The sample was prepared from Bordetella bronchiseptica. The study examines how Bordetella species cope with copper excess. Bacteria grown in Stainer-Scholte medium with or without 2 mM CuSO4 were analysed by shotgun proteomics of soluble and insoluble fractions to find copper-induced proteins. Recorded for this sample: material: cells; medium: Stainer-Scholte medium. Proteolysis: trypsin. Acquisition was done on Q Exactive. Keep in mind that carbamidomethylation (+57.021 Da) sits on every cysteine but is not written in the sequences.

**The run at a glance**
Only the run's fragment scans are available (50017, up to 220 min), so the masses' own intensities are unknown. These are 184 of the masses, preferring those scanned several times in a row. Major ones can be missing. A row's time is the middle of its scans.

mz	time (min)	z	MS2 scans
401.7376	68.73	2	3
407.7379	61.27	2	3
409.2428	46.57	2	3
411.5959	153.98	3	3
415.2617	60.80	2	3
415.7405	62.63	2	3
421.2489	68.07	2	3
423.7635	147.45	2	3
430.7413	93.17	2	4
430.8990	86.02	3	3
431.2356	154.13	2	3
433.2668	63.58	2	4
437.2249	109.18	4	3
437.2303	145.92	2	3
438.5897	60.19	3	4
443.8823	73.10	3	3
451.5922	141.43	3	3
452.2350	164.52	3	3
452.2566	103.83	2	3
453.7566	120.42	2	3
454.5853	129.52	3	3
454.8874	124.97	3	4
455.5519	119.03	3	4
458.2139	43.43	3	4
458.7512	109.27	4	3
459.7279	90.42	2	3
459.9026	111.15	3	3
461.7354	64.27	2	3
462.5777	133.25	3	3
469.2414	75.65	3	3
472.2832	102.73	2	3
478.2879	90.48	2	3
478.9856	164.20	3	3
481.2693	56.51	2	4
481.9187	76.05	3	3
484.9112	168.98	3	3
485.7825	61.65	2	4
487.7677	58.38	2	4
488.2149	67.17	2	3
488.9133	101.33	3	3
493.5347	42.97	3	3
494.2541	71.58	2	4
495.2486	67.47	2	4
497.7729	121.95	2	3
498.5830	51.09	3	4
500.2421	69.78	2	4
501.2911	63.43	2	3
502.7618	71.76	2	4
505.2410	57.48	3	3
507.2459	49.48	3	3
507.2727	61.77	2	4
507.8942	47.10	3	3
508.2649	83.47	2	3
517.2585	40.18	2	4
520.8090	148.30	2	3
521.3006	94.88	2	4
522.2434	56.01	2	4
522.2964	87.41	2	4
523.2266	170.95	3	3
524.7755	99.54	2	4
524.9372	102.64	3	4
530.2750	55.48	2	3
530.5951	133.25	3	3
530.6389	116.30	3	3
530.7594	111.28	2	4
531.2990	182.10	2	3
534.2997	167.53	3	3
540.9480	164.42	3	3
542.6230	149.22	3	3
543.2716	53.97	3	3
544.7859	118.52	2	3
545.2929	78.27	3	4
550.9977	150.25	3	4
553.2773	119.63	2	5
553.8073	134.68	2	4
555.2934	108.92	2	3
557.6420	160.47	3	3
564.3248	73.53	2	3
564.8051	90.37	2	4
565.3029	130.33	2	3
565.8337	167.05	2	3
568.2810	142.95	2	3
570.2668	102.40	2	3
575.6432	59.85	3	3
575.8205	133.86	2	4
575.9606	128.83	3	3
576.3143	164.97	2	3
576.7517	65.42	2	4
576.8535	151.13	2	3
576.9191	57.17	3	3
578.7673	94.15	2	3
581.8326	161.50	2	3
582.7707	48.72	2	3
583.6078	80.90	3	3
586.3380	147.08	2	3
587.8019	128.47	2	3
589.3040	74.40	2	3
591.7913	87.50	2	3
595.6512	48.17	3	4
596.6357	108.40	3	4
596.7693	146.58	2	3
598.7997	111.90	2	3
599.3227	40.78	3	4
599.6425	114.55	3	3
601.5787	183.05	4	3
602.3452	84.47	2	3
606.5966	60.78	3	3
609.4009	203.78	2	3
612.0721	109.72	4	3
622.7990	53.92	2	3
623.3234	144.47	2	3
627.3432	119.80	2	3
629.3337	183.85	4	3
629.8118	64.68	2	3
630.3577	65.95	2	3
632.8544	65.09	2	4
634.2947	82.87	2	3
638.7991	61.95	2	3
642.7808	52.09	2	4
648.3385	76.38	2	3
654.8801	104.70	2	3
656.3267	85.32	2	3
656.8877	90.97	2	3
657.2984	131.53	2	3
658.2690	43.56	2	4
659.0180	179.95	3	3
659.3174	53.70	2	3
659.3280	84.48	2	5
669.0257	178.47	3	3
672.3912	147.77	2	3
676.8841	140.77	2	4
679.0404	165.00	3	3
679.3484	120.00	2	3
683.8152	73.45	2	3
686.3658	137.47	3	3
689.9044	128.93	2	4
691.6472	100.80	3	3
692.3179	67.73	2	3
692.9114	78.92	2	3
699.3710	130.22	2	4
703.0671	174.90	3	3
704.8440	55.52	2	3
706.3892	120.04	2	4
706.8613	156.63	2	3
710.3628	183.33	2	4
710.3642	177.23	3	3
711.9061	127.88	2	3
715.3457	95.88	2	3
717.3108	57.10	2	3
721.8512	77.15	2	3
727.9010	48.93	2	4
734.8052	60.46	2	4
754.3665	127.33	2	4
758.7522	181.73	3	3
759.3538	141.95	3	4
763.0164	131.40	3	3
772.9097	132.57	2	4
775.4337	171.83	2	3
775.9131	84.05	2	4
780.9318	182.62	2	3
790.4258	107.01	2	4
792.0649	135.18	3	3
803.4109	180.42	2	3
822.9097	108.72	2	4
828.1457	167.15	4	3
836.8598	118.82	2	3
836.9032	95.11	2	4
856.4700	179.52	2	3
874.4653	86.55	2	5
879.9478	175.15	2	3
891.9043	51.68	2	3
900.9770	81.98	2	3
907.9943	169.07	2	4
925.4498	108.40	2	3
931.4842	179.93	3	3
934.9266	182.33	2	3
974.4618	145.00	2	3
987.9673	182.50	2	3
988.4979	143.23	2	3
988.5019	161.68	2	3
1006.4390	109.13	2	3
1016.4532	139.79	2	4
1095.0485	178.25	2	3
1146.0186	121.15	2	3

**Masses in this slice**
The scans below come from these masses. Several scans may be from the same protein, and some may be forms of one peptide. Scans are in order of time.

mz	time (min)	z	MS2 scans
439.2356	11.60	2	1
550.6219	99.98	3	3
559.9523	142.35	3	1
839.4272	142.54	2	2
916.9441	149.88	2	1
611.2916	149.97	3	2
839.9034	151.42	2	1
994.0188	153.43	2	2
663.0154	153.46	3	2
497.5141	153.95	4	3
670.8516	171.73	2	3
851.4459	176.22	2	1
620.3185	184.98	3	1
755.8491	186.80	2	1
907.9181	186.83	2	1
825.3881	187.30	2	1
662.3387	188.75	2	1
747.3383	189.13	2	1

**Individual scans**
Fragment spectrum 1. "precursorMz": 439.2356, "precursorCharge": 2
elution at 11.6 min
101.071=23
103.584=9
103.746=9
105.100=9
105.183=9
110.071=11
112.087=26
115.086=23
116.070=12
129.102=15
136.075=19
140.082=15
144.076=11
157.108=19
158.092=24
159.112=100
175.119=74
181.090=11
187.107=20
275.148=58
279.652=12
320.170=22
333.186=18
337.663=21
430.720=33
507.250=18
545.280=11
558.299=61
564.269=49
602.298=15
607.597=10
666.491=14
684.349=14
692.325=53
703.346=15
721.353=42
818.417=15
Identified fragments: [(175.119, "y1"), (558.299, "y5"), (721.353, "y6"), (430.720, "precursor-NH3^2"), (112.087, "imm. R-NH3"), (158.092, "y1-NH3"), (101.071, "imm. Q"), (320.170, "b2"), (136.075, "imm. Y"), (157.108, "y1-H2O"), (333.186, "y3"), (602.298, "b5"), (703.346, "b6"), (279.652, "y5^2"), (545.280, "b4")]
First choice: RYPQGTR
Conf.: very high, 99%
From: 30S ribosomal protein S1 (rpsA, A0ABR4RBB5)

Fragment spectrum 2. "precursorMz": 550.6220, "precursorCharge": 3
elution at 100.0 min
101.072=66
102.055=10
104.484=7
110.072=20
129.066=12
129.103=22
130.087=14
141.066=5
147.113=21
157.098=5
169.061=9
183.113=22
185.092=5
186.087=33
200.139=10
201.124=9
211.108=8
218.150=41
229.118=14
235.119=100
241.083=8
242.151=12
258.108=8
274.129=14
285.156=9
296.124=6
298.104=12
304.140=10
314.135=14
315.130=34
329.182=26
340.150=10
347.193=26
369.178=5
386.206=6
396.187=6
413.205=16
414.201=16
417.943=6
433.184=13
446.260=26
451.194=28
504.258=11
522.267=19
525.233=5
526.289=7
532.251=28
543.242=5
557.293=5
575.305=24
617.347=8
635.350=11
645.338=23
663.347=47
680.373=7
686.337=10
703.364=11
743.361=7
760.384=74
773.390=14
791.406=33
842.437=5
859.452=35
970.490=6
Identified fragments: [(235.119, "b2"), (760.384, "y7"), (101.072, "imm. Q"), (663.347, "b6"), (218.150, "y2"), (859.452, "y8"), (315.130, "GQE internal"), (791.406, "b7"), (186.087, "GQ internal"), (532.251, "b5-H2O"), (451.194, "b4"), (329.182, "y3-H2O"), (347.193, "y3"), (446.260, "y4"), (575.305, "y5"), (645.338, "b6-H2O"), (129.103, "y1-H2O"), (147.113, "y1"), (110.072, "imm. H"), (414.201, "VGQE internal"), (413.205, "PSEV internal"), (130.087, "y1-NH3"), (773.390, "b7-H2O"), (314.135, "PSE internal"), (229.118, "EV internal"), (433.184, "b4-H2O"), (242.151, "LQ internal"), (635.350, "a6"), (703.364, "y6"), (200.139, "y2-H2O"), (686.337, "y6-NH3"), (102.055, "imm. E"), (304.140, "b3-H2O"), (285.156, "QVG internal"), (201.124, "y2-NH3"), (211.108, "EV-H2O internal"), (258.108, "QE internal"), (743.361, "y7-NH3"), (526.289, "PSEVL internal"), (970.490, "y9-NH3"), (296.124, "PSE-H2O internal"), (185.092, "PS internal"), (557.293, "y5-H2O"), (157.098, "VG internal")]
First choice: HPSEVLQVGQEVEAK
Conf.: very high, 99%
From: 30S ribosomal protein S1 (rpsA, A0ABR4RBB5)

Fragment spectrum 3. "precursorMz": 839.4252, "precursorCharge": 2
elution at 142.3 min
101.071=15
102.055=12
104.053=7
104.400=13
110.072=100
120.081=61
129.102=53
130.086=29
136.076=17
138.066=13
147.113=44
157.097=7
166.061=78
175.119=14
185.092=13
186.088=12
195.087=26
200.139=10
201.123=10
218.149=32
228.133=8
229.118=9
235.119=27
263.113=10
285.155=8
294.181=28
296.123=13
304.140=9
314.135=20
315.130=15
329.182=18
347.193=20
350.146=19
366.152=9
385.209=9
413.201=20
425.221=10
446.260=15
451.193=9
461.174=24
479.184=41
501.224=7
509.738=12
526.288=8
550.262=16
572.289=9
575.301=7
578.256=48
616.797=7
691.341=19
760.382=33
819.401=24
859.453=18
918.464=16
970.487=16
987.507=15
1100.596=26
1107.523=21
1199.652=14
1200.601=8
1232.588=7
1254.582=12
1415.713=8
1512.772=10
Compared with scan 2, this peptide measures about 27.99 Da heavier. Recurring here: that scan's y1, y2, y3, y4, y5, y7 and y8. Moved by the same mass: that scan's b2 to 263.113, b4 to 479.184, b6 to 691.341, b7 to 819.401.
Identified fragments: [(110.072, "imm. H"), (166.061, "b1"), (129.102, "y1-H2O"), (578.256, "b5"), (147.113, "y1"), (479.184, "b4"), (760.382, "y7"), (218.149, "y2"), (130.086, "y1-NH3"), (235.119, "a2"), (1100.596, "y10"), (819.401, "b7"), (461.174, "b4-H2O"), (314.135, "PSE internal"), (347.193, "y3"), (413.201, "PSEV internal"), (350.146, "b3"), (691.341, "b6"), (329.182, "y3-H2O"), (859.453, "y8"), (918.464, "b8"), (970.487, "y9-NH3"), (550.262, "a5"), (101.071, "imm. Q"), (315.130, "GQE internal"), (987.507, "y9"), (446.260, "y4"), (1199.652, "y11"), (185.092, "PS internal"), (138.066, "a1"), (296.123, "PSE-H2O internal"), (102.055, "imm. E"), (186.088, "GQ internal"), (200.139, "y2-H2O"), (263.113, "b2"), (201.123, "y2-NH3"), (1512.772, "y14"), (229.118, "EV internal"), (451.193, "a4"), (285.155, "QVG internal"), (526.288, "PSEVL internal"), (228.133, "QV internal"), (157.097, "VG internal"), (1232.588, "b11"), (616.797, "b11^2"), (575.301, "y5")]
First choice: [+27.9949]-HPSEVLQVGQEVEAK
Conf.: high, 90%
From: 30S ribosomal protein S1 (rpsA, A0ABR4RBB5)

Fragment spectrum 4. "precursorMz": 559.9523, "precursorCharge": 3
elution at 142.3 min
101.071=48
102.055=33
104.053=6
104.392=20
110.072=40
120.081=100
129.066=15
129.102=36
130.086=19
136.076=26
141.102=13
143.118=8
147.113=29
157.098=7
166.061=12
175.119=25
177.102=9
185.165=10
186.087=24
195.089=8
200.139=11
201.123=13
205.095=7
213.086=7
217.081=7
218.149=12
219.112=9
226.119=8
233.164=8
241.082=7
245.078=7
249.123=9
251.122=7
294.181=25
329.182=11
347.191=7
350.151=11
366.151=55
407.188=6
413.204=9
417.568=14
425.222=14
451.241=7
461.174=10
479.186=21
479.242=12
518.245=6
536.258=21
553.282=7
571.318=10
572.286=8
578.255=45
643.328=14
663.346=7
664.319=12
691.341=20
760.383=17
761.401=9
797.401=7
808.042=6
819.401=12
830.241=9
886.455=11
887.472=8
Same neutral mass as scan 3, in a different charge state and at about the same time. Recurring here: that scan's b4, b5, b6, b7, y1, y2, y3 and y7.
Identified fragments: [(101.071, "imm. Q"), (578.255, "b5"), (110.072, "imm. H"), (129.102, "y1-H2O"), (102.055, "imm. E"), (147.113, "y1"), (479.186, "b4"), (691.341, "b6"), (130.086, "y1-NH3"), (760.383, "y7"), (201.123, "y2-NH3"), (166.061, "b1"), (218.149, "y2"), (819.401, "b7"), (479.242, "b9-H2O^2"), (200.139, "y2-H2O"), (329.182, "y3-H2O"), (461.174, "b4-H2O"), (413.204, "PSEV internal"), (663.346, "a6"), (347.191, "y3")]
First choice: [+27.9949]-HPSEVLQVGQEVEAK
Conf.: high, 90%
From: 30S ribosomal protein S1 (rpsA, A0ABR4RBB5)

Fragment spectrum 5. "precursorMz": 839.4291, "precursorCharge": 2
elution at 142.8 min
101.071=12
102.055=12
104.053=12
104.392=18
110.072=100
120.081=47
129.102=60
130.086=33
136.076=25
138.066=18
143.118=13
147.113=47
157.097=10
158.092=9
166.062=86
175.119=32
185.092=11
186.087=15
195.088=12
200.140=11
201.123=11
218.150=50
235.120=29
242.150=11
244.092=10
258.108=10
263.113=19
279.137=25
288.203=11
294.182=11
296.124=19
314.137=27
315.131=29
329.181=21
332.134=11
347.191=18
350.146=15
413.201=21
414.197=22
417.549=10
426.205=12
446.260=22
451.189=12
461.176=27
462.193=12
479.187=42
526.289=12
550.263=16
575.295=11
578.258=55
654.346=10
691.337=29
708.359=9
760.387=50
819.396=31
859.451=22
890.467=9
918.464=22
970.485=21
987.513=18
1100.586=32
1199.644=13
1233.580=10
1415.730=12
The same precursor as scan 3. Recurring here: scan 3's y3, y4, y5, y7, y8, y9, y10 and y11.
Identified fragments: [(110.072, "imm. H"), (166.062, "b1"), (129.102, "y1-H2O"), (578.258, "b5"), (760.387, "y7"), (218.150, "y2"), (147.113, "y1"), (479.187, "b4"), (130.086, "y1-NH3"), (1100.586, "y10"), (819.396, "b7"), (315.131, "GQE internal"), (235.120, "a2"), (691.337, "b6"), (461.176, "b4-H2O"), (918.464, "b8"), (859.451, "y8"), (414.197, "VGQE internal"), (446.260, "y4"), (970.485, "y9-NH3"), (413.201, "PSEV internal"), (329.181, "y3-H2O"), (263.113, "b2"), (987.513, "y9"), (347.191, "y3"), (138.066, "a1"), (550.263, "a5"), (186.087, "GQ internal"), (350.146, "b3"), (1199.644, "y11"), (451.189, "a4"), (1415.730, "y13"), (102.055, "imm. E"), (526.289, "PSEVL internal"), (101.071, "imm. Q"), (332.134, "b3-H2O"), (185.092, "PS internal"), (242.150, "LQ internal"), (201.123, "y2-NH3"), (575.295, "y5"), (200.140, "y2-H2O"), (654.346, "PSEVLQ internal"), (258.108, "QE internal"), (157.097, "VG internal"), (890.467, "a8"), (708.359, "y13^2"), (158.092, "GQ-CO internal")]
First choice: [+27.9949]-HPSEVLQVGQEVEAK
Conf.: high, 90%
From: 30S ribosomal protein S1 (rpsA, A0ABR4RBB5)

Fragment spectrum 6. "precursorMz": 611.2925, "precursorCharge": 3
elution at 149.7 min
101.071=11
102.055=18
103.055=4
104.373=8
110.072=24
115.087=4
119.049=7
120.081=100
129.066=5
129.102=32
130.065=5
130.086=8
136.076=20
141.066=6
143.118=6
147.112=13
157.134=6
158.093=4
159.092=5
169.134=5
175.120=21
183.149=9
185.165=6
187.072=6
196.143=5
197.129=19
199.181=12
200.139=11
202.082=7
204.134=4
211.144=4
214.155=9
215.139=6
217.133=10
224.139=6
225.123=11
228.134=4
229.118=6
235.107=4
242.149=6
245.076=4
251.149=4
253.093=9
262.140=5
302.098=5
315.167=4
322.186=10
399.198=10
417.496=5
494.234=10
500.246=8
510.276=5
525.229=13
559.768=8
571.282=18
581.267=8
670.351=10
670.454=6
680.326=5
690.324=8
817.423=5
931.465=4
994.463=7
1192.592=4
Identified fragments: [(120.081, "imm. F"), (129.102, "y1-H2O"), (110.072, "imm. H"), (102.055, "imm. E"), (571.282, "y5"), (525.229, "b5-H2O"), (147.112, "y1"), (101.071, "a1"), (225.123, "b2-NH3"), (399.198, "y3"), (670.351, "y6"), (253.093, "HD internal"), (214.155, "a2"), (130.086, "y1-NH3"), (500.246, "y4"), (242.149, "b2"), (224.139, "b2-H2O"), (187.072, "EG internal"), (817.423, "y7"), (302.098, "EGD internal"), (262.140, "y2"), (931.465, "y8")]
First choice: QLEGDPFNNFVATHDK
Conf.: very high, 99%
From: 30S ribosomal protein S1 (rpsA, A0ABR4RBB5)

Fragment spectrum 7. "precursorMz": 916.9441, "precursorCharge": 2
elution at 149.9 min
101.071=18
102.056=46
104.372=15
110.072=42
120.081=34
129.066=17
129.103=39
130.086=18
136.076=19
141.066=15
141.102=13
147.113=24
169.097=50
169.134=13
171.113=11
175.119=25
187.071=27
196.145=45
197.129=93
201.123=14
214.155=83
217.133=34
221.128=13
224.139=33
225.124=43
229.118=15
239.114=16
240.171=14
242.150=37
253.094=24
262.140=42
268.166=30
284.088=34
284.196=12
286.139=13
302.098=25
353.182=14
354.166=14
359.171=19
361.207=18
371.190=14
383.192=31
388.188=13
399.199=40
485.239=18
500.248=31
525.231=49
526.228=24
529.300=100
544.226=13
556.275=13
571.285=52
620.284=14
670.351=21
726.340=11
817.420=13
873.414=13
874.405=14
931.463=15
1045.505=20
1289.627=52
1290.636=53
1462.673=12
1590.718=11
Identified fragments: [(214.155, "a2"), (1290.636, "y11 M+1"), (1289.627, "y11"), (571.285, "y5"), (525.231, "b5-H2O"), (102.056, "imm. E"), (225.124, "b2-NH3"), (262.140, "y2"), (110.072, "imm. H"), (399.199, "y3"), (129.103, "y1-H2O"), (242.150, "b2"), (284.088, "EGD-H2O internal"), (120.081, "imm. F"), (224.139, "b2-H2O"), (500.248, "y4"), (187.071, "EG internal"), (302.098, "EGD internal"), (147.113, "y1"), (253.094, "HD internal"), (670.351, "y6"), (1045.505, "y9"), (359.171, "PFN internal"), (101.071, "a1"), (130.086, "y1-NH3"), (239.114, "TH internal"), (931.463, "y8"), (620.284, "PFNNF internal"), (354.166, "b3-NH3"), (371.190, "b3"), (353.182, "b3-H2O"), (817.420, "y7"), (171.113, "VA internal"), (1590.718, "y14")]
First choice: QLEGDPFNNFVATHDK as its M+1 isotope
Conf.: high, 90%
From: 30S ribosomal protein S1 (rpsA, A0ABR4RBB5)

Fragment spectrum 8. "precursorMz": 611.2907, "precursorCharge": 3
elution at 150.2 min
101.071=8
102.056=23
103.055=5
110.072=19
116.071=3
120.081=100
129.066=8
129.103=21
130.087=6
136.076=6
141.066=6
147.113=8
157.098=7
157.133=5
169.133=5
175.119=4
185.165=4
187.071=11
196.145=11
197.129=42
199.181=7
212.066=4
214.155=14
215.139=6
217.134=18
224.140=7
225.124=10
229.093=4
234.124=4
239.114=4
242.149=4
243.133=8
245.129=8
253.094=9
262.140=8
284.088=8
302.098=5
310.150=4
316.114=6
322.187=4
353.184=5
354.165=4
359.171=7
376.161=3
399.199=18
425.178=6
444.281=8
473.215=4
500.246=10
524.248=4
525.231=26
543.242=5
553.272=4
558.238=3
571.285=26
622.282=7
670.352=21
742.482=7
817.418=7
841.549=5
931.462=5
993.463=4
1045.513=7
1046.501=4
The same precursor as scan 6. Recurring here: scan 6's y1, y2, y3, y4, y5, y6, y7 and y8.
Identified fragments: [(120.081, "imm. F"), (571.285, "y5"), (525.231, "b5-H2O"), (102.056, "imm. E"), (129.103, "y1-H2O"), (670.352, "y6"), (110.072, "imm. H"), (399.199, "y3"), (217.134, "PF-CO internal"), (214.155, "a2"), (187.071, "EG internal"), (225.124, "b2-NH3"), (500.246, "y4"), (253.094, "HD internal"), (147.113, "y1"), (262.140, "y2"), (101.071, "a1"), (284.088, "EGD-H2O internal"), (245.129, "PF internal"), (243.133, "LE internal"), (224.140, "b2-H2O"), (1045.513, "y9"), (359.171, "PFN internal"), (817.418, "y7"), (622.282, "b6-H2O"), (425.178, "ATHD internal"), (215.139, "LE-CO internal"), (130.087, "y1-NH3"), (931.462, "y8"), (302.098, "EGD internal"), (353.184, "b3-H2O"), (543.242, "b5"), (354.165, "b3-NH3"), (239.114, "TH internal"), (473.215, "PFNN internal"), (242.149, "b2"), (553.272, "y5-H2O"), (229.093, "NN internal"), (310.150, "ATH internal"), (376.161, "FNN internal")]
First choice: QLEGDPFNNFVATHDK
Conf.: very high, 99%
From: 30S ribosomal protein S1 (rpsA, A0ABR4RBB5)

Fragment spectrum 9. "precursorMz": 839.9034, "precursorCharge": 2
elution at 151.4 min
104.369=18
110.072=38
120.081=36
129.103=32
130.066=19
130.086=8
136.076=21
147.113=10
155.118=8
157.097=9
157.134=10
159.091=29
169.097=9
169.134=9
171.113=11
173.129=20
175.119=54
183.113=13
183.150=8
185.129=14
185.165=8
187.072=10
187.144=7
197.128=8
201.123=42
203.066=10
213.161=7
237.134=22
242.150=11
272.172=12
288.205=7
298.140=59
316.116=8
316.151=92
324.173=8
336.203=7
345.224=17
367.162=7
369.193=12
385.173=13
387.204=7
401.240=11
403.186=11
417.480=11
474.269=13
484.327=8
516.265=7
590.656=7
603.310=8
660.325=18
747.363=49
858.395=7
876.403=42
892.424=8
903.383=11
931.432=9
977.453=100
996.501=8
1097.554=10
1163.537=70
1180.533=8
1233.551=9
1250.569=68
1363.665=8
Identified fragments: [(977.453, "y9"), (316.151, "b3"), (1163.537, "y10"), (1250.569, "y11"), (298.140, "b3-H2O"), (175.119, "y1"), (747.363, "y7"), (201.123, "b2"), (876.403, "y8"), (159.091, "imm. W"), (173.129, "a2"), (660.325, "y6"), (345.224, "y3"), (474.269, "y4"), (183.113, "b2-H2O"), (369.193, "LSW-H2O internal"), (171.113, "AV internal"), (403.186, "SDLS internal"), (203.066, "SD internal"), (187.072, "GE internal"), (1233.551, "y11-NH3"), (316.116, "GEE internal"), (1363.665, "y12"), (603.310, "y5"), (516.265, "b5"), (387.204, "LSW internal"), (858.395, "y8-H2O")]
First choice: LSDLSWTESGEEAVR
Conf.: very high, 99%
From: 30S ribosomal protein S1 (rpsA, A0ABR4RBB5)

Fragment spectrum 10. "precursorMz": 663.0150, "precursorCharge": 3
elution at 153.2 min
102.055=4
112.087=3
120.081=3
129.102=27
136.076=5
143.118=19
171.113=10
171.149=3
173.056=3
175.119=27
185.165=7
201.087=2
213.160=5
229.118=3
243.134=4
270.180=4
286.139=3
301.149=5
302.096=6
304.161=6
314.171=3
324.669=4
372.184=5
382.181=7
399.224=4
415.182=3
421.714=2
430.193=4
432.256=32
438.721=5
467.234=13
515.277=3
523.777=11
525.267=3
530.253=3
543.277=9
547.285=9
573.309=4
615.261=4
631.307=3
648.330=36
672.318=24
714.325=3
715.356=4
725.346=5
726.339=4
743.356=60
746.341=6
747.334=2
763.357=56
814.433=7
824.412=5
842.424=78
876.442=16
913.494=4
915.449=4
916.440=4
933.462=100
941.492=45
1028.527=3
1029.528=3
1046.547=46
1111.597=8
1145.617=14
Identified fragments: [(933.462, "y8"), (842.424, "b8"), (743.356, "b7"), (763.357, "y6"), (1046.547, "y9"), (941.492, "b9"), (648.330, "y5"), (432.256, "y3"), (175.119, "y1"), (672.318, "b6"), (143.118, "AV-CO internal"), (876.442, "y7"), (1145.617, "y10"), (467.234, "y8^2"), (523.777, "y9^2"), (171.113, "AV internal"), (547.285, "y4"), (543.277, "b5"), (1111.597, "b11"), (814.433, "a8"), (185.165, "VL-CO internal"), (382.181, "y6^2"), (304.161, "y2"), (302.096, "GDE internal"), (725.346, "b7-H2O"), (824.412, "b8-H2O"), (372.184, "b7^2"), (301.149, "b3"), (213.160, "VL internal"), (438.721, "y7^2"), (102.055, "imm. E"), (270.180, "AVV internal"), (916.440, "y8-NH3"), (243.134, "EL internal"), (913.494, "a9"), (324.669, "y5^2"), (915.449, "y8-H2O"), (430.193, "b4"), (399.224, "EAVV internal"), (573.309, "y10^2"), (415.182, "GDEL internal"), (1029.528, "y9-NH3"), (525.267, "b5-H2O"), (286.139, "GID internal"), (530.253, "y4-NH3"), (314.171, "LEA internal"), (173.056, "GD internal"), (229.118, "ID internal"), (631.307, "y5-NH3"), (1028.527, "y9-H2O"), (112.087, "imm. R-NH3"), (421.714, "b8^2"), (201.087, "EA internal")]
First choice: KGDELEAVVLGIDTDKER
Conf.: very high, 99%
From: 30S ribosomal protein S1 (rpsA, A0ABR4RBB5)

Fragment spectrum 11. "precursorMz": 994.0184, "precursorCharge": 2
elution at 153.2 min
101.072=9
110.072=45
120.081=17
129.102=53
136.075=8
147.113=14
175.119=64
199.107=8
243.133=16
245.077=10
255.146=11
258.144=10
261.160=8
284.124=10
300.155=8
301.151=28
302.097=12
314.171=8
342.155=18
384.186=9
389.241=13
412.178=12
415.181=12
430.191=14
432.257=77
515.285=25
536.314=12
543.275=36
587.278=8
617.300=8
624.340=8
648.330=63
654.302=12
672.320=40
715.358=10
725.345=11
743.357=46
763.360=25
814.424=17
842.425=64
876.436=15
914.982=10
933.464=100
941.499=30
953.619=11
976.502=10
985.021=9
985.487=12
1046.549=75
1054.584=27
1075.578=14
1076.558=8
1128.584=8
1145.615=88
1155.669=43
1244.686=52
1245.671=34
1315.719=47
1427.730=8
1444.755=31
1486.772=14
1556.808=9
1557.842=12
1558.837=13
Same neutral mass as scan 10, in a different charge state and at about the same time. Recurring here: scan 10's y1, y3, y5, y6, y7, y8, y9 and y10.
Identified fragments: [(933.464, "y8"), (1145.615, "y10"), (432.257, "y3"), (1046.549, "y9"), (175.119, "y1"), (842.425, "b8"), (648.330, "y5"), (1244.686, "y11"), (1315.719, "y12"), (743.357, "b7"), (672.320, "b6"), (543.275, "b5"), (1444.755, "y13"), (941.499, "b9"), (301.151, "b3"), (1054.584, "b10"), (763.360, "y6"), (515.285, "a5"), (814.424, "a8"), (243.133, "EL internal"), (876.436, "y7"), (430.191, "b4"), (1558.837, "y14 M+1"), (302.097, "GDE internal"), (412.178, "b4-H2O"), (415.181, "GDEL internal"), (1557.842, "y14"), (654.302, "b6-H2O"), (725.345, "b7-H2O"), (715.358, "a7"), (284.124, "b3-NH3"), (245.077, "DE internal"), (258.144, "KE internal"), (985.021, "precursor-H2O^2"), (1427.730, "y13-NH3"), (314.171, "LEA internal"), (300.155, "EAV internal"), (1128.584, "y10-NH3")]
First choice: KGDELEAVVLGIDTDKER
Conf.: very high, 99%
From: 30S ribosomal protein S1 (rpsA, A0ABR4RBB5)

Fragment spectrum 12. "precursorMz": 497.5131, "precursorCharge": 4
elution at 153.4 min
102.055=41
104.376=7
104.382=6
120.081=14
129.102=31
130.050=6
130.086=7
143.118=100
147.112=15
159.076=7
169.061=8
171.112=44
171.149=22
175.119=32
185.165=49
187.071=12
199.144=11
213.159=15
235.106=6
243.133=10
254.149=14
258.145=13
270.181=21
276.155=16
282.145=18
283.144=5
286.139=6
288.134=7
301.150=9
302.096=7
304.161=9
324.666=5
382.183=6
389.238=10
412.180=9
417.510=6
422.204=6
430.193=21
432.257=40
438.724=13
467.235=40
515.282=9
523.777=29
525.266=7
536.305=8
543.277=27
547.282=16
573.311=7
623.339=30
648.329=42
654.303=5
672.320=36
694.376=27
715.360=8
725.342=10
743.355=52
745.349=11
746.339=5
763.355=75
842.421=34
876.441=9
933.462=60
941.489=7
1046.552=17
The same neutral mass as scan 10, at another charge and at about the same time. Shared peaks include scan 10's y6^2, y7, y7^2, y8, y8^2, y9, y9^2 and y10^2.
Identified fragments: [(143.118, "AV-CO internal"), (763.355, "y6"), (933.462, "y8"), (743.355, "b7"), (185.165, "VL-CO internal"), (171.112, "AV internal"), (648.329, "y5"), (102.055, "imm. E"), (467.235, "y8^2"), (432.257, "y3"), (672.320, "b6"), (842.421, "b8"), (175.119, "y1"), (523.777, "y9^2"), (543.277, "b5"), (171.149, "VV-CO internal"), (430.193, "b4"), (270.181, "AVV internal"), (1046.552, "y9"), (547.282, "y4"), (213.159, "VL internal"), (438.724, "y7^2"), (258.145, "KE internal"), (199.144, "VV internal"), (745.349, "y6-H2O"), (243.133, "EL internal"), (725.342, "b7-H2O"), (515.282, "a5"), (412.180, "b4-H2O"), (301.150, "b3"), (304.161, "y2"), (876.441, "y7"), (715.360, "a7"), (941.489, "b9"), (525.266, "b5-H2O"), (302.096, "GDE internal"), (573.311, "y10^2"), (286.139, "GID internal"), (382.183, "y6^2"), (654.303, "b6-H2O"), (324.666, "y5^2")]
First choice: KGDELEAVVLGIDTDKER
Conf.: very high, 99%
From: 30S ribosomal protein S1 (rpsA, A0ABR4RBB5)

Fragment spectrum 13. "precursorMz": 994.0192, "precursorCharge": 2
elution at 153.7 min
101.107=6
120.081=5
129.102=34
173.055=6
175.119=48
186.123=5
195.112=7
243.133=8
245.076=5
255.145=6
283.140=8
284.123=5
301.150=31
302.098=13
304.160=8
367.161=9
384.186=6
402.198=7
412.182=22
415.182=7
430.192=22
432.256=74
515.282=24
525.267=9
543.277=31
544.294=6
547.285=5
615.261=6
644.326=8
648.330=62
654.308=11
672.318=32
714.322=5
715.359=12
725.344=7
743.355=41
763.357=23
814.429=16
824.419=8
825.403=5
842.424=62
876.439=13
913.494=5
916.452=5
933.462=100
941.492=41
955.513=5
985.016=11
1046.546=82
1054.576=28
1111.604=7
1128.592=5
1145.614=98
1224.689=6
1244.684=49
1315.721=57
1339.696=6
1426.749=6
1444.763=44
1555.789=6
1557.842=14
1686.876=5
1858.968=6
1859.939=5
Same neutral mass as scan 12, in a different charge state and at about the same time. Shared peaks include scan 12's y2, y3, y4, y5, y6, y7, y8 and y9.
Identified fragments: [(933.462, "y8"), (1145.614, "y10"), (1046.546, "y9"), (432.256, "y3"), (648.330, "y5"), (842.424, "b8"), (1315.721, "y12"), (1244.684, "y11"), (175.119, "y1"), (1444.763, "y13"), (941.492, "b9"), (743.355, "b7"), (672.318, "b6"), (301.150, "b3"), (543.277, "b5"), (1054.576, "b10"), (515.282, "a5"), (763.357, "y6"), (412.182, "b4-H2O"), (430.192, "b4"), (814.429, "a8"), (1557.842, "y14"), (876.439, "y7"), (302.098, "GDE internal"), (715.359, "a7"), (985.016, "precursor-H2O^2"), (654.308, "b6-H2O"), (525.267, "b5-H2O"), (243.133, "EL internal"), (824.419, "b8-H2O"), (304.160, "y2"), (283.140, "b3-H2O"), (644.326, "a6"), (725.344, "b7-H2O"), (1111.604, "b11"), (415.182, "GDEL internal"), (402.198, "a4"), (1339.696, "b13"), (101.107, "a1"), (1555.789, "b15"), (173.055, "GD internal"), (1426.749, "y13-H2O"), (1224.689, "b12"), (245.076, "DE internal"), (1686.876, "y15"), (913.494, "a9"), (1128.592, "y10-NH3"), (186.123, "b2"), (284.123, "b3-NH3"), (547.285, "y4"), (825.403, "b8-NH3")]
First choice: KGDELEAVVLGIDTDKER
Conf.: very high, 99%
From: 30S ribosomal protein S1 (rpsA, A0ABR4RBB5)

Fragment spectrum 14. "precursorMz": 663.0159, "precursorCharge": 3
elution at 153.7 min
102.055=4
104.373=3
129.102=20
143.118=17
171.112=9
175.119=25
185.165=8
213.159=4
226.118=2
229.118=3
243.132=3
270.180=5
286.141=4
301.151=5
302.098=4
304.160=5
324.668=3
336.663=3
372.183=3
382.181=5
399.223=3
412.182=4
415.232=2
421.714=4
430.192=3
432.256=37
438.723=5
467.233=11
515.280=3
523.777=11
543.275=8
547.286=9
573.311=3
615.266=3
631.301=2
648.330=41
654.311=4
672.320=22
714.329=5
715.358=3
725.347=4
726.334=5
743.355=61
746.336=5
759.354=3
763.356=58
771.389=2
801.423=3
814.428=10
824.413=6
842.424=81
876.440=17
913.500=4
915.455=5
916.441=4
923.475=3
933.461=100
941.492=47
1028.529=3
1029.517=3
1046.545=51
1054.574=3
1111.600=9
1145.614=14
The same neutral mass as scan 13, at another charge and at about the same time. Recurring here: that scan's y3, y4, y5, y6, y7, y8, y9 and y10.
Identified fragments: [(933.461, "y8"), (842.424, "b8"), (743.355, "b7"), (763.356, "y6"), (1046.545, "y9"), (941.492, "b9"), (648.330, "y5"), (432.256, "y3"), (175.119, "y1"), (672.320, "b6"), (143.118, "AV-CO internal"), (876.440, "y7"), (1145.614, "y10"), (467.233, "y8^2"), (523.777, "y9^2"), (814.428, "a8"), (547.286, "y4"), (1111.600, "b11"), (171.112, "AV internal"), (185.165, "VL-CO internal"), (543.275, "b5"), (824.413, "b8-H2O"), (304.160, "y2"), (726.334, "b7-NH3"), (382.181, "y6^2"), (438.723, "y7^2"), (746.336, "y6-NH3"), (915.455, "y8-H2O"), (301.151, "b3"), (270.180, "AVV internal"), (102.055, "imm. E"), (916.441, "y8-NH3"), (213.159, "VL internal"), (421.714, "b8^2"), (654.311, "b6-H2O"), (412.182, "b4-H2O"), (302.098, "GDE internal"), (286.141, "GID internal"), (913.500, "a9"), (725.347, "b7-H2O"), (399.223, "EAVV internal"), (715.358, "a7"), (1054.574, "b10"), (515.280, "a5"), (1029.517, "y9-NH3"), (229.118, "ID internal"), (372.183, "b7^2"), (430.192, "b4"), (324.668, "y5^2"), (336.663, "b6^2"), (1028.529, "y9-H2O"), (243.132, "EL internal"), (923.475, "b9-H2O"), (573.311, "y10^2"), (631.301, "y5-NH3"), (415.232, "y3-NH3")]
First choice: KGDELEAVVLGIDTDKER
Conf.: very high, 99%
From: 30S ribosomal protein S1 (rpsA, A0ABR4RBB5)

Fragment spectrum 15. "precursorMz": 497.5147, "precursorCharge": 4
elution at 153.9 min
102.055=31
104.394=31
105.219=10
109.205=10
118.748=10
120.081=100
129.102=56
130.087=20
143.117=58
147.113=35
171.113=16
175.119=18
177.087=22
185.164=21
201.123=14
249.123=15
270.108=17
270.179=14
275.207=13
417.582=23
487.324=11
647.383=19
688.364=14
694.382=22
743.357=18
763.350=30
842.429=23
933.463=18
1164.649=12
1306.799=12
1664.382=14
The same neutral mass as scan 14, at another charge and at about the same time. The peaks in common include that scan's b7, b8, y1, y6 and y8.
Identified fragments: [(102.055, "imm. E"), (763.350, "y6"), (842.429, "b8"), (175.119, "y1"), (933.463, "y8"), (743.357, "b7")]
First choice: KGDELEAVVLGIDTDKER
Conf.: high, 90%
From: 30S ribosomal protein S1 (rpsA, A0ABR4RBB5)

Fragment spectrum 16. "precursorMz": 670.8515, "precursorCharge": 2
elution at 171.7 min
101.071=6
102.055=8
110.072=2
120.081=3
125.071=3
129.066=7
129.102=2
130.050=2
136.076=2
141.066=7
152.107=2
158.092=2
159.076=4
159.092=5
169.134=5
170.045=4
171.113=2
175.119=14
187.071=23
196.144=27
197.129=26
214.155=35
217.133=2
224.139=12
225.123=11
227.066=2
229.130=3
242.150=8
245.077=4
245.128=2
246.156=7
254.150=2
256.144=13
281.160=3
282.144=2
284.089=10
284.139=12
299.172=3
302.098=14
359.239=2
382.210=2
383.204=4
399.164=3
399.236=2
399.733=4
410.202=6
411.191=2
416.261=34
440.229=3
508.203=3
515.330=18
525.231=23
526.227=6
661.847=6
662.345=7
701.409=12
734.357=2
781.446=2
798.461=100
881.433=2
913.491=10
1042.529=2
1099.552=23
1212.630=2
Identified fragments: [(798.461, "y7"), (214.155, "a2"), (416.261, "y4"), (525.231, "b5-H2O"), (1099.552, "y10"), (187.071, "GE internal"), (515.330, "y5"), (175.119, "y1"), (302.098, "GED internal"), (256.144, "PW-CO internal"), (284.139, "PW internal"), (224.139, "b2-H2O"), (701.409, "y6"), (225.123, "b2-NH3"), (284.089, "GED-H2O internal"), (913.491, "y8"), (102.055, "imm. E"), (242.150, "b2"), (246.156, "y2"), (662.345, "precursor-H2O^2 M+1"), (410.202, "b4-H2O"), (661.847, "precursor-H2O^2"), (101.071, "a1"), (159.092, "imm. W"), (399.733, "y7^2"), (245.077, "ED internal"), (159.076, "GE-CO internal"), (229.130, "y2-NH3"), (440.229, "PWVG internal"), (299.172, "b3"), (281.160, "b3-H2O"), (399.164, "DPW internal"), (282.144, "b3-NH3"), (227.066, "ED-H2O internal"), (1042.529, "y9"), (359.239, "y3"), (411.191, "b4-NH3"), (1212.630, "y11"), (158.092, "y1-NH3"), (399.236, "y4-NH3"), (171.113, "LG internal")]
First choice: QLGEDPWVGLAR
Conf.: very high, 99%
From: 30S ribosomal protein S1 (rpsA, A0ABR4RBB5)

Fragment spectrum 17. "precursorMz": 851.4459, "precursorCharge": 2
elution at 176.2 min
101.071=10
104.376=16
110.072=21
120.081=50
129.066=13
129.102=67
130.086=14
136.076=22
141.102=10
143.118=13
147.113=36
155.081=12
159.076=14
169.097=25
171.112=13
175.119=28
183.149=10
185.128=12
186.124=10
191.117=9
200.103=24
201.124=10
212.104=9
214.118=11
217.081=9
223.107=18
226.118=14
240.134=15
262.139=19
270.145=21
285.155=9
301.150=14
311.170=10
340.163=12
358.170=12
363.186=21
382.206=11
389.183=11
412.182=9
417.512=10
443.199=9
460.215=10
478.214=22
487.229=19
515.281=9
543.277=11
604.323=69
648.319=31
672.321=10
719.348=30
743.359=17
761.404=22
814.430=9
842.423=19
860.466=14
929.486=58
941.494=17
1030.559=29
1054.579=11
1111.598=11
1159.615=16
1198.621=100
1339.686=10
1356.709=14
Compared with scan 11, this peptide measures about 285.14 Da lighter. The peaks in common include scan 11's b3, b5, b6, b7, b8, b9 and b10. Shifted by that mass: that scan's y3 to 147.113 (y1 here), y5 to 363.186 (y3 here), y6 to 478.214 (y4 here), y8 to 648.319 (y6 here), y9 to 761.404 (y7 here).
Identified fragments: [(129.102, "y1-H2O"), (147.113, "y1"), (648.319, "y6"), (169.097, "b2-NH3"), (478.214, "y4"), (761.404, "y7"), (363.186, "y3"), (262.139, "y2"), (842.423, "b8"), (941.494, "b9"), (743.359, "b7"), (1159.615, "y11"), (860.466, "y8"), (301.150, "b3"), (130.086, "y1-NH3"), (1111.598, "b11"), (1054.579, "b10"), (543.277, "b5"), (186.124, "b2"), (672.321, "b6"), (515.281, "a5"), (814.430, "a8"), (412.182, "b4-H2O")]
First choice: KGDELEAVVLGIDTDK
Conf.: very high, 99%
From: 30S ribosomal protein S1 (rpsA, A0ABR4RBB5)
Likely co-fragmented peptide: GAAFGTPATPIDGLCVR/2 at m/z 851.93, with b2 129.066, y1 175.119, b3 200.103, y5 604.323, y6 719.348, y8 929.486, y11 1198.621

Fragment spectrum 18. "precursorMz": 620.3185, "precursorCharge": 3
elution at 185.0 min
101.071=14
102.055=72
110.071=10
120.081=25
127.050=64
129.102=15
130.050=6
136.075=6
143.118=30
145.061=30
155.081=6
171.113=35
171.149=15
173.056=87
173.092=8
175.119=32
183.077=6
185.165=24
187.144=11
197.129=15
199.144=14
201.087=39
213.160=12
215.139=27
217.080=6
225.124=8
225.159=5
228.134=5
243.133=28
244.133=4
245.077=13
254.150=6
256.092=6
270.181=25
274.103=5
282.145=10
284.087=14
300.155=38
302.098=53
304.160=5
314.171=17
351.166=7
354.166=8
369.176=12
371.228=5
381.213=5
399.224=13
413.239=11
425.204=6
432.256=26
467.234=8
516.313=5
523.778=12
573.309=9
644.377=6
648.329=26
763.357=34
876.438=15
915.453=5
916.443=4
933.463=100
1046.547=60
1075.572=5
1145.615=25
Against scan 11, the neutral mass is about 128.09 Da lighter. Recurring here: scan 11's y1, y3, y5, y6, y7, y8, y9 and y10. Moved by the same mass: that scan's b4 to 302.098 (b3 here).
Identified fragments: [(933.463, "y8"), (173.056, "b2"), (102.055, "imm. E"), (1046.547, "y9"), (302.098, "b3"), (201.087, "EA internal"), (300.155, "EAV internal"), (171.113, "AV internal"), (763.357, "y6"), (175.119, "y1"), (145.061, "a2"), (143.118, "AV-CO internal"), (243.133, "EL internal"), (215.139, "EL-CO internal"), (648.329, "y5"), (432.256, "y3"), (270.181, "AVV internal"), (1145.615, "y10"), (185.165, "VL-CO internal"), (314.171, "LEA internal"), (171.149, "VV-CO internal"), (876.438, "y7"), (284.087, "b3-H2O"), (199.144, "VV internal"), (245.077, "DE internal"), (399.224, "EAVV internal"), (523.778, "y9^2"), (213.160, "VL internal"), (413.239, "LEAV internal"), (282.145, "EAV-H2O internal"), (573.309, "y10^2"), (225.124, "EL-H2O internal"), (173.092, "EA-CO internal"), (467.234, "y8^2"), (183.077, "EA-H2O internal"), (217.080, "DT internal"), (304.160, "y2"), (915.453, "y8-H2O"), (274.103, "a3"), (916.443, "y8-NH3")]
First choice: GDELEAVVLGIDTDKER
Conf.: very high, 99%
From: 30S ribosomal protein S1 (rpsA, A0ABR4RBB5)

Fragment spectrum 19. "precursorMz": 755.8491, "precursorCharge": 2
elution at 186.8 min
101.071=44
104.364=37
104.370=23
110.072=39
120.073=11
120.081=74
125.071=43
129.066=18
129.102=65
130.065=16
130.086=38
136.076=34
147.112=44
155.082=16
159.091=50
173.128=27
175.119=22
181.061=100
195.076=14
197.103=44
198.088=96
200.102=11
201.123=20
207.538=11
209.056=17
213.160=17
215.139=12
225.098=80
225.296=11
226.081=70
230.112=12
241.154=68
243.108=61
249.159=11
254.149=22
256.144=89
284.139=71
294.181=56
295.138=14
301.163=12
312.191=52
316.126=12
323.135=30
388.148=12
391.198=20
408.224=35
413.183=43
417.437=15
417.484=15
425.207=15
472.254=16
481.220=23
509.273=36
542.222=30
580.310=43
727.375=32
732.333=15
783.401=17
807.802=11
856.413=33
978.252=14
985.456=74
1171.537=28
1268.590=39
Identified fragments: [(256.144, "PW-CO internal"), (225.098, "b2-H2O"), (985.456, "y8"), (120.081, "imm. F"), (284.139, "PW internal"), (226.081, "b2-NH3"), (129.102, "y1-H2O"), (243.108, "b2"), (294.181, "y2"), (159.091, "imm. W"), (101.071, "a1"), (147.112, "y1"), (580.310, "y5"), (413.183, "PWE internal"), (1268.590, "y10"), (130.086, "y1-NH3"), (509.273, "y4"), (408.224, "y3"), (856.413, "y7"), (727.375, "y6"), (323.135, "b3-NH3"), (542.222, "PWEE internal"), (1171.537, "y9"), (391.198, "y3-NH3"), (316.126, "WE internal")]
First choice: QNPWEEFATNFK
Conf.: very high, 99%
From: 30S ribosomal protein S1 (rpsA, A0ABR4RBB5)

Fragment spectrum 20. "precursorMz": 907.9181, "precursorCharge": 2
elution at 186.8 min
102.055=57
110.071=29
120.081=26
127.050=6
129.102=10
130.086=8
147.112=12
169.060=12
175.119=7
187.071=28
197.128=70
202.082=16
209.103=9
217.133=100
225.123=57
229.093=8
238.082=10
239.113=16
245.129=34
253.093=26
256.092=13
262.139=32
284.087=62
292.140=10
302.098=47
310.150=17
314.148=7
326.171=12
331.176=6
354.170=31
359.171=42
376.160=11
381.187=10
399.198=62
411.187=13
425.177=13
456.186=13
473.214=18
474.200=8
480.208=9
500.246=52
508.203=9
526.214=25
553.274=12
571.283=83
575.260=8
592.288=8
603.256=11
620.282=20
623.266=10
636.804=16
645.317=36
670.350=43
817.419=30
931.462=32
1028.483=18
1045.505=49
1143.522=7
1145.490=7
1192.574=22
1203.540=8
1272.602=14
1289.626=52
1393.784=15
Relative to scan 8, this peptide measures about 17.03 Da lighter. Shared peaks include scan 8's y2, y3, y4, y5, y6, y7, y8 and y9. Moved by the same mass: that scan's b2 to 225.123, b5 to 526.214.
Identified fragments: [(217.133, "PF-CO internal"), (571.283, "y5"), (197.128, "a2"), (399.198, "y3"), (284.087, "EGD-H2O internal"), (102.055, "imm. E"), (225.123, "b2"), (1289.626, "y11"), (500.246, "y4"), (1045.505, "y9"), (302.098, "EGD internal"), (670.350, "y6"), (359.171, "PFN internal"), (645.317, "y11^2"), (245.129, "PF internal"), (262.139, "y2"), (931.462, "y8"), (354.170, "b3"), (817.419, "y7"), (110.071, "imm. H"), (187.071, "EG internal"), (253.093, "HD internal"), (120.081, "imm. F"), (526.214, "b5"), (1192.574, "y10"), (620.282, "PFNNF internal"), (1028.483, "y9-NH3"), (473.214, "PFNN internal"), (310.150, "ATH internal"), (636.804, "y11-NH3^2"), (239.113, "TH internal"), (1272.602, "y11-NH3"), (425.177, "ATHD internal"), (411.187, "b4"), (147.112, "y1"), (326.171, "a3"), (169.060, "EG-H2O internal"), (553.274, "y5-H2O"), (376.160, "FNN internal"), (292.140, "ATH-H2O internal"), (381.187, "y3-H2O"), (129.102, "y1-H2O"), (623.266, "b6"), (508.203, "b5-H2O"), (474.200, "DPFN internal"), (130.086, "y1-NH3"), (229.093, "NN internal"), (1145.490, "b10")]
First choice: [-17.0265]-QLEGDPFNNFVATHDK
Conf.: very high, 99%
From: 30S ribosomal protein S1 (rpsA, A0ABR4RBB5)

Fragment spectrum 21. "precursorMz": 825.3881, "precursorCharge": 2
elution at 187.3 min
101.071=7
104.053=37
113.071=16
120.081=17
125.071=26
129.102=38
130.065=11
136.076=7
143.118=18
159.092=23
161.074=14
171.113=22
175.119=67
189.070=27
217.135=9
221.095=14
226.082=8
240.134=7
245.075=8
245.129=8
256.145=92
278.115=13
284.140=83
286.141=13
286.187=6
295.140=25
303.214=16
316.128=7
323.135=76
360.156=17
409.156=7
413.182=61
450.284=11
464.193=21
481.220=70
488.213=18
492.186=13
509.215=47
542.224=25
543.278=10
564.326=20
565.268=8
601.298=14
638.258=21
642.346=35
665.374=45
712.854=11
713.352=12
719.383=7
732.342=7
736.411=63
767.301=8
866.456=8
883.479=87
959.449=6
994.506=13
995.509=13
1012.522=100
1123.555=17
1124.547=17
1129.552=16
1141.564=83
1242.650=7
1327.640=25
Identified fragments: [(1012.522, "y8"), (256.145, "PW-CO internal"), (883.479, "y7"), (1141.564, "y9"), (284.140, "PW internal"), (323.135, "b3"), (481.220, "a4"), (175.119, "y1"), (736.411, "y6"), (413.182, "PWE internal"), (509.215, "b4"), (665.374, "y5"), (295.140, "a3"), (542.224, "PWEE internal"), (1327.640, "y10"), (159.092, "imm. W"), (638.258, "b5"), (564.326, "y4"), (1124.547, "y9-NH3"), (1123.555, "y9-H2O"), (120.081, "imm. F"), (303.214, "y2"), (492.186, "b4-NH3"), (995.509, "y8-H2O M+1"), (994.506, "y8-H2O"), (713.352, "y11^2 M+1"), (712.854, "y11^2"), (450.284, "y3"), (767.301, "b6"), (226.082, "b2"), (866.456, "y7-NH3"), (101.071, "imm. Q"), (316.128, "WE internal"), (719.383, "y6-NH3"), (286.187, "y2-NH3")]
First choice: [-17.0265]-QNPWEEFATNFKR
Conf.: very high, 99%
From: 30S ribosomal protein S1 (rpsA, A0ABR4RBB5)

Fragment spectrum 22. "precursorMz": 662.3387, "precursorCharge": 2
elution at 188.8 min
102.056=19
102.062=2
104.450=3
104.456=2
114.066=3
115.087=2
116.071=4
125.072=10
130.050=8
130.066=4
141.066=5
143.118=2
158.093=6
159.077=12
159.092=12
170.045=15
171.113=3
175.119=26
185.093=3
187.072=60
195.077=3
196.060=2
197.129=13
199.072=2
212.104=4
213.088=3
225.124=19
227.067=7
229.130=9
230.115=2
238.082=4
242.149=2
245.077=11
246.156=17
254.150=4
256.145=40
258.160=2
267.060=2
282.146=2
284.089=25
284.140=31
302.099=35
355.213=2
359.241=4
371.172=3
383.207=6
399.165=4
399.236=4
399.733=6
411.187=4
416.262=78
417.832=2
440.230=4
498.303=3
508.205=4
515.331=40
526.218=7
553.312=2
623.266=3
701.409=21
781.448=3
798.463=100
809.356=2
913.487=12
Relative to scan 16, the neutral mass is about 17.03 Da lighter. Recurring here: that scan's y2, y3, y4, y5, y6, y7, y7^2 and y8. Shifted by that mass: that scan's b2 to 225.124, b3 to 282.146.
Identified fragments: [(798.463, "y7"), (416.262, "y4"), (187.072, "GE internal"), (515.331, "y5"), (256.145, "PW-CO internal"), (302.099, "GED internal"), (284.140, "PW internal"), (175.119, "y1"), (284.089, "GED-H2O internal"), (701.409, "y6"), (102.056, "imm. E"), (225.124, "b2"), (246.156, "y2"), (197.129, "a2"), (159.092, "imm. W"), (159.077, "GE-CO internal"), (913.487, "y8"), (245.077, "ED internal"), (229.130, "y2-NH3"), (227.067, "ED-H2O internal"), (526.218, "b5"), (158.093, "y1-NH3"), (383.207, "PWV internal"), (399.733, "y7^2"), (508.205, "b5-H2O"), (411.187, "b4"), (254.150, "a3"), (359.241, "y3"), (399.165, "DPW internal"), (440.230, "PWVG internal"), (399.236, "y4-NH3"), (498.303, "y5-NH3"), (781.448, "y7-NH3"), (171.113, "LG internal"), (213.088, "DP internal"), (185.093, "DP-CO internal"), (623.266, "b6"), (809.356, "b7"), (553.312, "PWVGL internal"), (282.146, "b3"), (143.118, "LG-CO internal"), (242.149, "GLA internal")]
First choice: [-17.0265]-QLGEDPWVGLAR
Conf.: very high, 99%
From: 30S ribosomal protein S1 (rpsA, A0ABR4RBB5)

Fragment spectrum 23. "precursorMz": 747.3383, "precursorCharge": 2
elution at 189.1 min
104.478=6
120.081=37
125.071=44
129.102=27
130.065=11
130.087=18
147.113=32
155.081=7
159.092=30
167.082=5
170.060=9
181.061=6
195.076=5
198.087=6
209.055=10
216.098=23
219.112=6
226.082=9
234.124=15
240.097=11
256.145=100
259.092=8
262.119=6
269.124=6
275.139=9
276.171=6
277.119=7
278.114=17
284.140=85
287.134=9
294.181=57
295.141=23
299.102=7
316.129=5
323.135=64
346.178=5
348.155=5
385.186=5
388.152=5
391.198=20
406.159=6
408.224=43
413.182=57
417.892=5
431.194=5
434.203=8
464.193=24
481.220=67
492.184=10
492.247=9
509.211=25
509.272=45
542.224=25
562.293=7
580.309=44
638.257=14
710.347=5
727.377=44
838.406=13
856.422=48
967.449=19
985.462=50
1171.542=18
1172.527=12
Compared with scan 19, the neutral mass is about 17.02 Da lighter. Recurring here: scan 19's y2, y3, y4, y5, y6, y7, y8 and y9. Shifted by that mass: that scan's b2 to 226.082.
Identified fragments: [(256.145, "PW-CO internal"), (284.140, "PW internal"), (481.220, "a4"), (323.135, "b3"), (294.181, "y2"), (413.182, "PWE internal"), (985.462, "y8"), (856.422, "y7"), (509.272, "y4"), (727.377, "y6"), (580.309, "y5"), (408.224, "y3"), (120.081, "imm. F"), (147.113, "y1"), (159.092, "imm. W"), (129.102, "y1-H2O"), (542.224, "PWEE internal"), (509.211, "b4"), (216.098, "TN internal"), (295.141, "a3"), (391.198, "y3-NH3"), (967.449, "y8-H2O"), (1171.542, "y9"), (130.087, "y1-NH3"), (234.124, "NF-CO internal"), (638.257, "b5"), (838.406, "y7-H2O"), (209.055, "b2-NH3"), (492.184, "b4-NH3"), (492.247, "y4-NH3"), (287.134, "ATN internal"), (226.082, "b2"), (259.092, "EE internal"), (434.203, "FATN internal"), (277.119, "EF internal"), (562.293, "y5-H2O"), (219.112, "FA internal"), (276.171, "y2-H2O"), (262.119, "NF internal"), (269.124, "ATN-H2O internal"), (406.159, "EEF internal"), (198.087, "a2"), (316.129, "WE internal"), (388.152, "EEF-H2O internal"), (348.155, "EFA internal"), (710.347, "y6-NH3")]
First choice: [-17.0265]-QNPWEEFATNFK
Conf.: very high, 99%
From: 30S ribosomal protein S1 (rpsA, A0ABR4RBB5)

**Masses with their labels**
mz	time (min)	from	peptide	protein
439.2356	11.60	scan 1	RYPQGTR	rpsA
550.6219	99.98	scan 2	HPSEVLQVGQEVEAK	rpsA
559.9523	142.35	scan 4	[+27.9949]-HPSEVLQVGQEVEAK	rpsA
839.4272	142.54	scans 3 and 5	[+27.9949]-HPSEVLQVGQEVEAK	rpsA
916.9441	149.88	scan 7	QLEGDPFNNFVATHDK as its M+1 isotope	rpsA
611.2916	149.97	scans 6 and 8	QLEGDPFNNFVATHDK	rpsA
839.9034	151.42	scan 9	LSDLSWTESGEEAVR	rpsA
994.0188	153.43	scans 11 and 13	KGDELEAVVLGIDTDKER	rpsA
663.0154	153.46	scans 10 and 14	KGDELEAVVLGIDTDKER	rpsA
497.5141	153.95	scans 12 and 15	KGDELEAVVLGIDTDKER	rpsA
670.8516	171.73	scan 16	QLGEDPWVGLAR	rpsA
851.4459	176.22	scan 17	KGDELEAVVLGIDTDK	rpsA
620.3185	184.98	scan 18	GDELEAVVLGIDTDKER	rpsA
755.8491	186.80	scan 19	QNPWEEFATNFK	rpsA
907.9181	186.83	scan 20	[-17.0265]-QLEGDPFNNFVATHDK	rpsA
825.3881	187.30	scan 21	[-17.0265]-QNPWEEFATNFKR	rpsA
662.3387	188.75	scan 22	[-17.0265]-QLGEDPWVGLAR	rpsA
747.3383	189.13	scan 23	[-17.0265]-QNPWEEFATNFK	rpsA

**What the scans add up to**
- Scans 1, 2, 3, 4, 5, 6, 7, 8, 9, 10, 11, 12, 13, 14, 15, 16, 17, 18, 19, 20, 21, 22 and 23: 10 peptides of 30S ribosomal protein S1 (rpsA, A0ABR4RBB5). These scans cover residues 240-254, 271-289, 361-373, 403-417, 421-438 and 445-460 of its 571 residues.